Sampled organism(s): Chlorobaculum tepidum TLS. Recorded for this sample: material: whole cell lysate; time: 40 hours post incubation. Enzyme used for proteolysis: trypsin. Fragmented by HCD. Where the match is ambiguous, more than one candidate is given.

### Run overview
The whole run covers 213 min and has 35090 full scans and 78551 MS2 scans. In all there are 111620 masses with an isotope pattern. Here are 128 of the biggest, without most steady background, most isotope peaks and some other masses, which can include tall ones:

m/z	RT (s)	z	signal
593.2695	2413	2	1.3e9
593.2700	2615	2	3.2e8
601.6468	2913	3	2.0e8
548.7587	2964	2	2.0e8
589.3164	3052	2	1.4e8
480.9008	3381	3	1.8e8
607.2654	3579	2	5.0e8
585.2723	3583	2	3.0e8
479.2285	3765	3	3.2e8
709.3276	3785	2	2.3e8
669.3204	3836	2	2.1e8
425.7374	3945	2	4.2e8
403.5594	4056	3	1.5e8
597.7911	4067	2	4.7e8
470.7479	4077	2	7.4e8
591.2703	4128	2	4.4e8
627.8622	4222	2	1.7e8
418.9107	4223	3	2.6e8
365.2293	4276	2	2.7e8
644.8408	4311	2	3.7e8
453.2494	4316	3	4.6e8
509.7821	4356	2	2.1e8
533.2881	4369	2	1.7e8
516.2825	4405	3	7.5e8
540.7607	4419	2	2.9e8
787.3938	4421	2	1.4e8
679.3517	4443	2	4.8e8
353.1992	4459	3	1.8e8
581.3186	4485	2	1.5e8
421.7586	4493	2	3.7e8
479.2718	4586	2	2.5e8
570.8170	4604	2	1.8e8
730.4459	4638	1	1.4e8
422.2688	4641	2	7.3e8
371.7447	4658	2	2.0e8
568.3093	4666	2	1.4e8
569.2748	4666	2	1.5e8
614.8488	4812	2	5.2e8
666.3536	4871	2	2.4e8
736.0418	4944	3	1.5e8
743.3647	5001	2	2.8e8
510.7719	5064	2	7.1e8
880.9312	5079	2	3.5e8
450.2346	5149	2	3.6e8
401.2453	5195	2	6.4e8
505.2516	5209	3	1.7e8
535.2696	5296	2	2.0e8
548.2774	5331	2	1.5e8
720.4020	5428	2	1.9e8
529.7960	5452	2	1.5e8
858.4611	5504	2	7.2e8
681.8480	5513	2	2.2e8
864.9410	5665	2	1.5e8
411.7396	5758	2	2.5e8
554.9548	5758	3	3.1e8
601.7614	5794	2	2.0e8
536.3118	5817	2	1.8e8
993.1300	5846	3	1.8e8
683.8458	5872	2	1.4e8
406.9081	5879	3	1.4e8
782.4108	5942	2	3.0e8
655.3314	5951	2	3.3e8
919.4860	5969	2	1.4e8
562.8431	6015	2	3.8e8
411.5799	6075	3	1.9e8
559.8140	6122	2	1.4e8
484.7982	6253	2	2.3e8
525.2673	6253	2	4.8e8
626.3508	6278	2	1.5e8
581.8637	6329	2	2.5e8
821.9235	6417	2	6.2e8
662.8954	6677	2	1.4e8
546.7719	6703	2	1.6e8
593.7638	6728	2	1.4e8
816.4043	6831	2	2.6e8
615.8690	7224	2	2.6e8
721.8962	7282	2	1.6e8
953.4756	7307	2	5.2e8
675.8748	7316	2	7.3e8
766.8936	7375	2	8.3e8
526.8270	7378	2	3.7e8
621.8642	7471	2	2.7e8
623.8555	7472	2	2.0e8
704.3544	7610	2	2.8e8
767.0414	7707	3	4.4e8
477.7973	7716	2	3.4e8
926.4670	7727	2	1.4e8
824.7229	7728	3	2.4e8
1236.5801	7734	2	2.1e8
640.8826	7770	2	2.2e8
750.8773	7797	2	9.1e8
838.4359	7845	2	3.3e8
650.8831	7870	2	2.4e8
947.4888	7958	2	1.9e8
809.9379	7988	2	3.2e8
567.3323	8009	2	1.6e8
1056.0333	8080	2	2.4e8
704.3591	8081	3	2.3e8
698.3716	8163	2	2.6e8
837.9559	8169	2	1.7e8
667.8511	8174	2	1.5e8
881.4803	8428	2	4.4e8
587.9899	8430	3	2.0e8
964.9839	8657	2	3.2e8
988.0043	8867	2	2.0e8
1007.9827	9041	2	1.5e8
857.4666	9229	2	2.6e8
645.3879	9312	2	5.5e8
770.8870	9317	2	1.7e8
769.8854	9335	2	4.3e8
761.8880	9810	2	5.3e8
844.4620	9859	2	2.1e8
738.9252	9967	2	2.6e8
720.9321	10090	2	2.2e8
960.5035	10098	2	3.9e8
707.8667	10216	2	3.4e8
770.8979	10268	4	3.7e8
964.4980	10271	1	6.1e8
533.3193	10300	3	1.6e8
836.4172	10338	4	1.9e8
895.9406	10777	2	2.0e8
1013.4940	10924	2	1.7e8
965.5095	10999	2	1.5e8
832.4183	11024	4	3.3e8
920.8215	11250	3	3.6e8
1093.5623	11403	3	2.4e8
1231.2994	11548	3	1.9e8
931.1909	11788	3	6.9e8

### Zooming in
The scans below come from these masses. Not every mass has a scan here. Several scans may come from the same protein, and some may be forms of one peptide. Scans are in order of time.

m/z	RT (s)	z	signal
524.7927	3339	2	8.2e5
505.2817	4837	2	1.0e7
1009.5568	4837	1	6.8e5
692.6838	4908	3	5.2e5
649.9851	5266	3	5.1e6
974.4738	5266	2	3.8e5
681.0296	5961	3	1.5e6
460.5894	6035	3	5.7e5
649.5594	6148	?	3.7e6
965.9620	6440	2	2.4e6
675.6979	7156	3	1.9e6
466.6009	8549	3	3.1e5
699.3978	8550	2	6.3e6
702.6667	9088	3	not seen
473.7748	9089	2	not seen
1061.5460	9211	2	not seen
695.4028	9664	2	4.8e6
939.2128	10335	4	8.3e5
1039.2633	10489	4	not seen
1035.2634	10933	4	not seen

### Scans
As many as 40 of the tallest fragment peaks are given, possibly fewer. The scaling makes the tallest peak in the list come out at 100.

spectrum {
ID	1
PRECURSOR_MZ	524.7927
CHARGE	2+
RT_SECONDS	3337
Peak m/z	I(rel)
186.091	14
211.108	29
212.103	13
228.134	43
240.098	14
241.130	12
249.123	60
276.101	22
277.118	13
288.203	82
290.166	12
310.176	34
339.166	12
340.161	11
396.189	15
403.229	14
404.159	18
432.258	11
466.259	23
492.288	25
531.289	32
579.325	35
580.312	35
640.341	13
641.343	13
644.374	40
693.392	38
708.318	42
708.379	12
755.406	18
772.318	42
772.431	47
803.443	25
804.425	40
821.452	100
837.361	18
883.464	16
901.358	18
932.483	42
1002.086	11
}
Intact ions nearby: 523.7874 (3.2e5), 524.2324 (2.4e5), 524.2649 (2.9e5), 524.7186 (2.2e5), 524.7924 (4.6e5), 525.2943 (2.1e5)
Fragment ions: b2-NH3 211.108, b2 228.134, y2 310.176, b3-NH3 339.166, y5 580.312, b6 640.341, y6 693.392, y7-NH3 804.425, y7 821.452, y8-NH3 932.483
Interpretation: VQQINGVYK 99%
From: SPOR domain-containing protein (CT1496, Q8KCC6)
Further peaks fit a co-eluting peptide: M[Oxidation]QQLQDLR [z=2] - b2 276.101, y2 288.203, y3 403.229, b3 404.159, y4 531.289, y5 644.374, y6 772.431

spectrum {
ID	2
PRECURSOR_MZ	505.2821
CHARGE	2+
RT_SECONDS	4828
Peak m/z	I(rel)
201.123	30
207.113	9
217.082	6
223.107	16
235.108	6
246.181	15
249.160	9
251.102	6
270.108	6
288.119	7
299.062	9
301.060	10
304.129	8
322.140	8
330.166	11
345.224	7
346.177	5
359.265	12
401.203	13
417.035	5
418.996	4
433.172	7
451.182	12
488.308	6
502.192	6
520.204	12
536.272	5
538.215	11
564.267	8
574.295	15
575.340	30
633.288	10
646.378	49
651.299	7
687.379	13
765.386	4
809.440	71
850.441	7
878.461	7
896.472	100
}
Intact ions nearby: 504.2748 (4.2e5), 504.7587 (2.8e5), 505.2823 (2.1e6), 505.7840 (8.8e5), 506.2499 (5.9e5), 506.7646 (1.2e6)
Fragment ions: b2 201.123, YA-CO internal 207.113, SE internal 217.082, SY-CO internal 223.107, YA internal 235.108, y2 246.181, SY internal 251.102, ASE-H2O internal 270.108, ASE internal 288.119, SYA-H2O internal 304.129, SYA internal 322.140, SEI internal 330.166, b3-H2O 346.177, y3 359.265, ASEI internal 401.203, YASE internal 451.182, y4 488.308, y5 575.340, b6-H2O 633.288, y6 646.378, b6 651.299, y7 809.440, y8-H2O 878.461, y8 896.472
Interpretation: ISYASEIVK 99%
From: SPOR domain-containing protein (CT1496, Q8KCC6)

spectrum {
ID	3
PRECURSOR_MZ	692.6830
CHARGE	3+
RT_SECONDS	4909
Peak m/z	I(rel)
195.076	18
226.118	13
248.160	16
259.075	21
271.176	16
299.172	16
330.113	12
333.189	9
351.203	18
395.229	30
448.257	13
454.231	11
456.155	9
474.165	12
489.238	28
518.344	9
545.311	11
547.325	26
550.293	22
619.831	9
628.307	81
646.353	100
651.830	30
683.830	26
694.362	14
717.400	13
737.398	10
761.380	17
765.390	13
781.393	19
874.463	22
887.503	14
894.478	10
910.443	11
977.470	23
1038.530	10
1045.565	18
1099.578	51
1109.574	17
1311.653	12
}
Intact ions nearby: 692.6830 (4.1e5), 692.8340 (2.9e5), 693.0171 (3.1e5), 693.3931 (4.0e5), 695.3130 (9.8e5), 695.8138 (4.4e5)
Fragment ions: DPQL internal 454.231, b8++ 489.238, y10++ 550.293, y6 646.353, a6 737.398, y7 761.380, b6 765.390, y8 874.463, y16++ 910.443, b8 977.470, p++ 1038.530, y10 1099.578, y12 1311.653
Interpretation: KQLEEHPDPQLDPISSSR 90%
From: SPOR domain-containing protein (CT1496, Q8KCC6)

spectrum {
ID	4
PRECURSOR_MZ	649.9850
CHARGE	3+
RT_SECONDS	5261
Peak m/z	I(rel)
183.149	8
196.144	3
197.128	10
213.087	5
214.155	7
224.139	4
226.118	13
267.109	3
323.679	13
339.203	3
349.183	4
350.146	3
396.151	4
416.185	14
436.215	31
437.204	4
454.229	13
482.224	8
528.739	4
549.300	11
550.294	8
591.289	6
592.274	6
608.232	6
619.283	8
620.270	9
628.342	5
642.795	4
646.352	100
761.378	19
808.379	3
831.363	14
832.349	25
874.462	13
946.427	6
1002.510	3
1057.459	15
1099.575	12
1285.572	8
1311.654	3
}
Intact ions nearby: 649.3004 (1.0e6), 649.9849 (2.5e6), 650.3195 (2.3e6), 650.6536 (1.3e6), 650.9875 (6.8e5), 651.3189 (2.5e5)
Against scan 3, this peptide measures about 128.09 Da lighter. Recurring here: scan 3's y6, y7, y8, y10, y10++ and y12.
Fragment ions: PD internal 213.087, a2 214.155, b2-H2O 224.139, PQ internal 226.118, EH internal 267.109, y6++ 323.679, PQL internal 339.203, y3 349.183, HPD internal 350.146, EEH internal 396.151, b7-H2O++ 416.185, y4 436.215, DPQL internal 454.229, b4-H2O 482.224, b9-H2O++ 528.739, y5 549.300, y10++ 550.294, b5-H2O 619.283, b5-NH3 620.270, y6-H2O 628.342, b11-H2O++ 642.795, y6 646.352, y7 761.378, b7-H2O 831.363, b7-NH3 832.349, y8 874.462, b8 946.427, b9-NH3 1057.459, y10 1099.575, b11-NH3 1285.572, y12 1311.654
Interpretation: QLEEHPDPQLDPISSSR 99%
From: SPOR domain-containing protein (CT1496, Q8KCC6)

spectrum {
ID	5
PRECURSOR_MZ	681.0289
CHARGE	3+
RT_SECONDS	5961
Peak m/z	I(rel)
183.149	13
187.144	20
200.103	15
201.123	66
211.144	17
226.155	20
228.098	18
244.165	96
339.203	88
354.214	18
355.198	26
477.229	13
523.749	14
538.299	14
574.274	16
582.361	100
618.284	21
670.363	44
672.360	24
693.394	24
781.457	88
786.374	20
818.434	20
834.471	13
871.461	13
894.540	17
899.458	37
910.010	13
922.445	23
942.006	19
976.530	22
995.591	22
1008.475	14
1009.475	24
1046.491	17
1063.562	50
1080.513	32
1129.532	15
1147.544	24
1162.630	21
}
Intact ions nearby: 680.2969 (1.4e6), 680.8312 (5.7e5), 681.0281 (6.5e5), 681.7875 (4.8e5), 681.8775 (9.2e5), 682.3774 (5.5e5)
Fragment ions: PL-CO internal 183.149, AQ internal 200.103, PL internal 211.144, y2-H2O 226.155, b3-H2O 228.098, y2 244.165, QPL internal 339.203, y3-H2O 354.214, y3-NH3 355.198, b10++ 523.749, b11++ 574.274, y5 582.361, b6 618.284, y6-NH3 693.394, y7 781.457, b8 786.374, a9 871.461, y8 894.540, b9 899.458, y17-CH4SO++ 910.010, y17++ 942.006, y9 995.591, b10 1046.491, b11-H2O 1129.532, b11 1147.544
Interpretation: ASSESRPALM[Oxidation]TIAQPLQPK 99%
From: SPOR domain-containing protein (CT1496, Q8KCC6)

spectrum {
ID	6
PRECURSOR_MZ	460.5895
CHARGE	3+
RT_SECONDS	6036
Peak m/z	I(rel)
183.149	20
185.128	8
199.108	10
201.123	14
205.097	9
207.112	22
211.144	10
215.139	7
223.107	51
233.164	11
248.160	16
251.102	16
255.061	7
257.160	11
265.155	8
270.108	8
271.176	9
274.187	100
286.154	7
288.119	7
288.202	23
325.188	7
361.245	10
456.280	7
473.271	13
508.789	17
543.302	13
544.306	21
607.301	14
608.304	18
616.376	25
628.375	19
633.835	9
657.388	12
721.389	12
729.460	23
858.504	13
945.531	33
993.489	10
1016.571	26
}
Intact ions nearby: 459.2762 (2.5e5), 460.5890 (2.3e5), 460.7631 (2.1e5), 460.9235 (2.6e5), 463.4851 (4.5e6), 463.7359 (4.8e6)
Relative to scan 2, this peptide measures about 370.20 Da heavier. Shared peaks include that scan's b2. Shifted by that mass: scan 2's y2 to 616.376 (y5 here), y3 to 729.460 (y6 here), y4 to 858.504 (y7 here), y5 to 945.531 (y8 here), y6 to 1016.571 (y9 here).
Fragment ions: b2 201.123, SY-CO internal 223.107, SY internal 251.102, y2-NH3 257.160, ASE-H2O internal 270.108, y2 274.187, ASE internal 288.119, IVKD internal 456.280, y8++ 473.271, y9++ 508.789, y5 616.376, y11++ 633.835, y6 729.460, y7 858.504, y8 945.531, y9 1016.571
Interpretation: ISYASEIVKDVR 99%
From: SPOR domain-containing protein (CT1496, Q8KCC6)

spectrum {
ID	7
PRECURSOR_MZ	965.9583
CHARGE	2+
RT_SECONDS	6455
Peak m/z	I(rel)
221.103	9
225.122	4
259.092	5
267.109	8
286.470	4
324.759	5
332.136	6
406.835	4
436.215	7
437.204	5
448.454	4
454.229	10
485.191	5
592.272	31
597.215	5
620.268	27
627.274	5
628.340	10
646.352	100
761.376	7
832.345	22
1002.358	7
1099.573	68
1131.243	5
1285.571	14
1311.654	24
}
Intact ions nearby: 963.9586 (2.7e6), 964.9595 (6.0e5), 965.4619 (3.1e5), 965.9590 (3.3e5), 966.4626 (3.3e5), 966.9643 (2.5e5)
Against scan 4, the neutral mass is about 17.03 Da lighter. The peaks in common include scan 4's y4, y6, y7, y10 and y12.
Fragment ions: b2 225.122, EE internal 259.092, EH internal 267.109, y4 436.215, DPQL internal 454.229, a5 592.272, b5 620.268, y6-H2O 628.340, y6 646.352, y7 761.376, b7 832.345, y10 1099.573, b11 1285.571, y12 1311.654
Interpretation: [Gln->pyro-Glu]-QLEEHPDPQLDPISSSR 90%
From: SPOR domain-containing protein (CT1496, Q8KCC6)

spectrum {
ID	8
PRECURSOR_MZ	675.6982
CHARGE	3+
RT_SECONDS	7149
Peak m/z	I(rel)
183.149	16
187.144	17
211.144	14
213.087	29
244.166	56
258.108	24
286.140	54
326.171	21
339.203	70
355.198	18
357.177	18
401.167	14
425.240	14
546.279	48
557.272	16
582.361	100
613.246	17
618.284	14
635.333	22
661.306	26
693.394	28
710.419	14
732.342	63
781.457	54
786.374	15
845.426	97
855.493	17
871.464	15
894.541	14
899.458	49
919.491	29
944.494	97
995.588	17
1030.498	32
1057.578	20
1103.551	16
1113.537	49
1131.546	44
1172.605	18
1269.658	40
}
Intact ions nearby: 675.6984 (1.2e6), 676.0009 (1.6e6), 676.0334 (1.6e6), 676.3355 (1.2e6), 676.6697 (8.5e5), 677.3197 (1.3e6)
Against scan 5, the neutral mass is about 15.99 Da lighter. The peaks in common include scan 5's b6, b8, b9, y2, y5, y7, y8 and y9. Shifted by that mass: that scan's b10 to 1030.498, b11 to 1131.546.
Fragment ions: y2 244.166, QPL internal 339.203, y3-NH3 355.198, b11-H2O++ 557.272, y5 582.361, b6 618.284, y6-NH3 693.394, y6 710.419, y7 781.457, b8 786.374, a9 871.464, y8 894.541, b9 899.458, y9 995.588, b10 1030.498, a11 1103.551, b11-H2O 1113.537, b11 1131.546
Interpretation: ASSESRPALMTIAQPLQPK 99%
From: SPOR domain-containing protein (CT1496, Q8KCC6)
Further peaks fit a co-eluting peptide: VADALGDDPDIVIADAHYR [z=3] - b3 286.140, b4 357.177, y4 546.279, y5 661.306, y6 732.342, y7 845.426, y8 944.494, y9 1057.578, y10 1172.605, y11 1269.658

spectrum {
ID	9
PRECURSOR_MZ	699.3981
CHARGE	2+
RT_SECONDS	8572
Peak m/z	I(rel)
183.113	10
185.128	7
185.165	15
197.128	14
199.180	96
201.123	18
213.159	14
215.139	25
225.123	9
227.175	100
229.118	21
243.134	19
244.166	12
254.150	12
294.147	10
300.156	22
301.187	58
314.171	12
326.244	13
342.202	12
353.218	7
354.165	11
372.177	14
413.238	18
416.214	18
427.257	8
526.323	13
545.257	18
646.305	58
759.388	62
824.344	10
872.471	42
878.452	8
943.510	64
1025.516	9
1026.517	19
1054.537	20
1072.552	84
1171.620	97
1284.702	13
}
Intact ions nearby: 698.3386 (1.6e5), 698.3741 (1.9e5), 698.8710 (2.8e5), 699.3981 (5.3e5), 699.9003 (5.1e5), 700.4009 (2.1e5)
Fragment ions: AL internal 185.128, LV-CO internal 185.165, LT-H2O internal 197.128, a2 199.180, VE-CO internal 201.123, LV internal 213.159, LT internal 215.139, b2 227.175, VE internal 229.118, y2 244.166, VEA internal 300.156, y3 301.187, EAL internal 314.171, b3 326.244, LVE internal 342.202, LVEA internal 413.238, y4 416.214, EALL internal 427.257, b5 526.323, y5 545.257, y6 646.305, y7 759.388, y8 872.471, y9 943.510, y10-H2O 1054.537, y10 1072.552, y11 1171.620, y12 1284.702
Interpretation: ILVEALLTEDGPK 99%
From: SPOR domain-containing protein (CT1496, Q8KCC6)

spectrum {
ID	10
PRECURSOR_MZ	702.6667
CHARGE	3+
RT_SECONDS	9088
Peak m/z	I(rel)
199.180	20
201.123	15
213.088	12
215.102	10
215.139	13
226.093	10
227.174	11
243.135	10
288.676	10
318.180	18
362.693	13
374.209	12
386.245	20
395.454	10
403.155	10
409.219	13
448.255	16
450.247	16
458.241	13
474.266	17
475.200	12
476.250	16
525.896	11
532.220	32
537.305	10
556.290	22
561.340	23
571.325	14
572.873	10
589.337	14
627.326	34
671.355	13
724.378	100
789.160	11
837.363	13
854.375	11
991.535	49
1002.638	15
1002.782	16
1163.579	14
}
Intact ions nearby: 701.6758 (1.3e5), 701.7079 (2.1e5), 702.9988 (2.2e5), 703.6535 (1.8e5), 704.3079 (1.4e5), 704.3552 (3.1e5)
Fragment ions: y6++ 362.693, y3 409.219, y4 556.290, y5 627.326, y6 724.378, y9 991.535, y11 1163.579
Interpretation: YDWGINGHGDPGIPAFSFR 90%
From: DUF3570 domain-containing protein (CT1073, Q8KDH7)

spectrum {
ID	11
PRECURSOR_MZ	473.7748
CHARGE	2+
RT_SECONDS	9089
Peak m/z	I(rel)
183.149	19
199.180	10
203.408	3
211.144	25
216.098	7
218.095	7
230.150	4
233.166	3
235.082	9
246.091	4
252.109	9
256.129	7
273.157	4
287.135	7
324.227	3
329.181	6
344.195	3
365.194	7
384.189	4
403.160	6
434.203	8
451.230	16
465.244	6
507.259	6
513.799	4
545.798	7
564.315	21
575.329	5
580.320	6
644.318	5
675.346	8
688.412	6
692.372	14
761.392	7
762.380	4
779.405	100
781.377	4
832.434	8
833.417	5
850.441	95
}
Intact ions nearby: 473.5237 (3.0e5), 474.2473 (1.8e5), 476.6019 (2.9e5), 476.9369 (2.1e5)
Fragment ions: none
Interpretation: none found

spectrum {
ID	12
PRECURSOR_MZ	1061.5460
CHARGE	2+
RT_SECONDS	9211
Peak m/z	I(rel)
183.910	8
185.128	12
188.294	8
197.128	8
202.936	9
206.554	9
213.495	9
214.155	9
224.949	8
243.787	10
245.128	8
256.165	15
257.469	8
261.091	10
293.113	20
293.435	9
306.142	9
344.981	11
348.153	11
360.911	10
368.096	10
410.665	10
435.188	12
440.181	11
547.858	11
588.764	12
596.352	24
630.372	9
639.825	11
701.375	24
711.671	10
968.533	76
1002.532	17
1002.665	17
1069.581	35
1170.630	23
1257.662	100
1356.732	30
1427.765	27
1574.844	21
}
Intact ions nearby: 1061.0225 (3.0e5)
Fragment ions: b2 185.128, PV internal 197.128, b3 256.165, YE internal 293.113, AAY internal 306.142, EFA internal 348.153, AAYE internal 435.188, YEF internal 440.181, y6 701.375, y9 968.533, y10 1069.581, y11 1170.630, y12 1257.662, y13 1356.732, y14 1427.765, y15 1574.844
Interpretation: LAAYEFAVSTTPGLPVMQAR 90%
From: SPOR domain-containing protein (CT1496, Q8KCC6)

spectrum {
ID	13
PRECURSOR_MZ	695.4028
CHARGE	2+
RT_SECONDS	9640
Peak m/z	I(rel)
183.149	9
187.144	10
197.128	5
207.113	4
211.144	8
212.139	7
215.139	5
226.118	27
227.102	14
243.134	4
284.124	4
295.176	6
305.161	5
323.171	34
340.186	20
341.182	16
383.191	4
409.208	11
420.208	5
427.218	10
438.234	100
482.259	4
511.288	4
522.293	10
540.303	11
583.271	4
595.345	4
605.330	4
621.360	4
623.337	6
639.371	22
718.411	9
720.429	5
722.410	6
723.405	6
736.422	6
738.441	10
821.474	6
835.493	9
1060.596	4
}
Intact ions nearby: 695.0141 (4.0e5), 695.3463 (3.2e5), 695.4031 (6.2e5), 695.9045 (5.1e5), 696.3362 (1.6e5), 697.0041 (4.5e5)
Fragment ions: a2 187.144, b2-H2O 197.128, b2 215.139, y2-H2O 226.118, y2-NH3 227.102, y3-H2O 323.171, PIE internal 340.186, y3 341.182, PIES internal 427.218, y4 438.234, PIESI internal 540.303, b6-H2O 623.337, PIESIV internal 639.371, b7-H2O 736.422, b8-H2O 835.493, y10-H2O 1060.596
Interpretation: TLPIESIVVPPQP 90%
From: SPOR domain-containing protein (CT1496, Q8KCC6)

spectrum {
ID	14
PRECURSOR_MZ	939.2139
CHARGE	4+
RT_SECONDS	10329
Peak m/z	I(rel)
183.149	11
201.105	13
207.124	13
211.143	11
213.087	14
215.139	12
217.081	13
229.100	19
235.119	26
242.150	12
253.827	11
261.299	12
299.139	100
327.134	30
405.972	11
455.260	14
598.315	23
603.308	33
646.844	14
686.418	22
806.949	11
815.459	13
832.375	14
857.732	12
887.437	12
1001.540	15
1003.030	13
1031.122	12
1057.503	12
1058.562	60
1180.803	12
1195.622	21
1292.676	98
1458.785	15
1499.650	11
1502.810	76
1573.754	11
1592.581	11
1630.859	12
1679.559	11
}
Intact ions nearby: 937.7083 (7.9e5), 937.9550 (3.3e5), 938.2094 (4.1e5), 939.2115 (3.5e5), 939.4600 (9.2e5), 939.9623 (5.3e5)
Fragment ions: PL-CO internal 183.149, PH-CO internal 207.124, PL internal 211.143, IT internal 215.139, TD internal 217.081, PH internal 235.119, IQ internal 242.150, a2 299.139, b2 327.134, y4-NH3 455.260, y10++ 598.315, y11++ 646.844, y6 686.418, y7 815.459, y8 1001.540, y9 1058.562, y10 1195.622, y11 1292.676, y13 1502.810, y14 1630.859
Interpretation: YYTDTFGIEAHTFTAEYIQPLPHGWEITPTVR 90%
From: DUF3570 domain-containing protein (CT1073, Q8KDH7)

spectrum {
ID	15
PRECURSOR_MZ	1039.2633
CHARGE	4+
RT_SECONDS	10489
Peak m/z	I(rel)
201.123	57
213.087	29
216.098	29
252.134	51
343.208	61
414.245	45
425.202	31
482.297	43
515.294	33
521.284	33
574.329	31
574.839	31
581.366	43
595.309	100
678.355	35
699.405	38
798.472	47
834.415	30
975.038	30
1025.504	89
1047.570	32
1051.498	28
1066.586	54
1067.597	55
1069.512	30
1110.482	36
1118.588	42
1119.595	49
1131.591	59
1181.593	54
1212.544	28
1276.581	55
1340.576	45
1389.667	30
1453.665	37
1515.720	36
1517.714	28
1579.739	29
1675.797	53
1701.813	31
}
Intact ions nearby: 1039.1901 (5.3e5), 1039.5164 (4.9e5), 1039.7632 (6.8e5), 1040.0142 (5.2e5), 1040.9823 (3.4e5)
Fragment ions: y3 343.208, y4 414.245, y5 515.294, y6 678.355, y10 1118.588, y10 M+1 1119.595, y15-NH3 1675.797
Interpretation: LAPPPAQASGGGFTLQFGSFDSITNAEQM[Oxidation]VAQLQYTAPAR 60%
From: SPOR domain-containing protein (CT1496, Q8KCC6), if the peptide is right

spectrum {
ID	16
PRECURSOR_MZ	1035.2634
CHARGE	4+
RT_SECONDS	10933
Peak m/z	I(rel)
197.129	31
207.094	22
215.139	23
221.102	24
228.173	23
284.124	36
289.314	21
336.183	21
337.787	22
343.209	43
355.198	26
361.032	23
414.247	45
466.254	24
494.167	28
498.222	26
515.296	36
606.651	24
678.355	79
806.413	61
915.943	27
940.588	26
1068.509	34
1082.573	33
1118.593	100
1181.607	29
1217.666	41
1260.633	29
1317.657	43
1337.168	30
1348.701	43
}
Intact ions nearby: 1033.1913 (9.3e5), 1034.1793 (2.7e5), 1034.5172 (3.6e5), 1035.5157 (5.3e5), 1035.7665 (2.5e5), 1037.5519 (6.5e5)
Fragment ions: TL-H2O internal 197.129, TL internal 215.139, y3 343.209, y4 414.247, y5 515.296, y6 678.355, y7 806.413, y10 1118.593, y11 1217.666, y12 1348.701
Interpretation: LAPPPAQASGGGFTLQFGSFDSITNAEQMVAQLQYTAPAR 60%
From: SPOR domain-containing protein (CT1496, Q8KCC6), if the peptide is right

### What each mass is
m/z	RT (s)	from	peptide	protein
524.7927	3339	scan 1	VQQINGVYK	SPOR domain-containing protein (Q8KCC6)
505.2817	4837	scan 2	ISYASEIVK	SPOR domain-containing protein (Q8KCC6)
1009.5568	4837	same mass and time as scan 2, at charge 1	ISYASEIVK	SPOR domain-containing protein (Q8KCC6)
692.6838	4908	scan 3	KQLEEHPDPQLDPISSSR	SPOR domain-containing protein (Q8KCC6)
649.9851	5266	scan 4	QLEEHPDPQLDPISSSR	SPOR domain-containing protein (Q8KCC6)
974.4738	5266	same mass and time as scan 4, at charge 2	QLEEHPDPQLDPISSSR	SPOR domain-containing protein (Q8KCC6)
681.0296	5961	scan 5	ASSESRPALM[Oxidation]TIAQPLQPK	SPOR domain-containing protein (Q8KCC6)
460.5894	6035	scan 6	ISYASEIVKDVR	SPOR domain-containing protein (Q8KCC6)
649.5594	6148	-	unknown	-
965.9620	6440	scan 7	[Gln->pyro-Glu]-QLEEHPDPQLDPISSSR	SPOR domain-containing protein (Q8KCC6)
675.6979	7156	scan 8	ASSESRPALMTIAQPLQPK	SPOR domain-containing protein (Q8KCC6)
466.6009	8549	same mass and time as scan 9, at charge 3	ILVEALLTEDGPK	SPOR domain-containing protein (Q8KCC6)
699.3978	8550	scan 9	ILVEALLTEDGPK	SPOR domain-containing protein (Q8KCC6)
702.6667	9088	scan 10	YDWGINGHGDPGIPAFSFR	DUF3570 domain-containing protein (Q8KDH7)
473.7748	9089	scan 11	unknown	-
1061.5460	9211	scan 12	LAAYEFAVSTTPGLPVMQAR	SPOR domain-containing protein (Q8KCC6)
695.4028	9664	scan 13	TLPIESIVVPPQP	SPOR domain-containing protein (Q8KCC6)
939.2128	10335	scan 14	YYTDTFGIEAHTFTAEYIQPLPHGWEITPTVR	DUF3570 domain-containing protein (Q8KDH7)
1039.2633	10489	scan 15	LAPPPAQASGGGFTLQFGSFDSITNAEQM[Oxidation]VAQLQYTAPAR (uncertain)	SPOR domain-containing protein (Q8KCC6), if the peptide is right
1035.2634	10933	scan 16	LAPPPAQASGGGFTLQFGSFDSITNAEQMVAQLQYTAPAR (uncertain)	SPOR domain-containing protein (Q8KCC6), if the peptide is right

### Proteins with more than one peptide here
- Scans 1, 2, 3, 4, 5, 6, 7, 8, 9, 12 and 13: 9 peptides of SPOR domain-containing protein (CT1496, Q8KCC6). These scans cover residues 40-51, 72-84, 91-147, 220-228 and 247-259 of its 259 residues. Scans 15 and 16 may belong here too.
- Scans 10 and 14: 2 peptides of DUF3570 domain-containing protein (CT1073, Q8KDH7). These scans cover residues 273-304 and 372-390 of its 400 residues.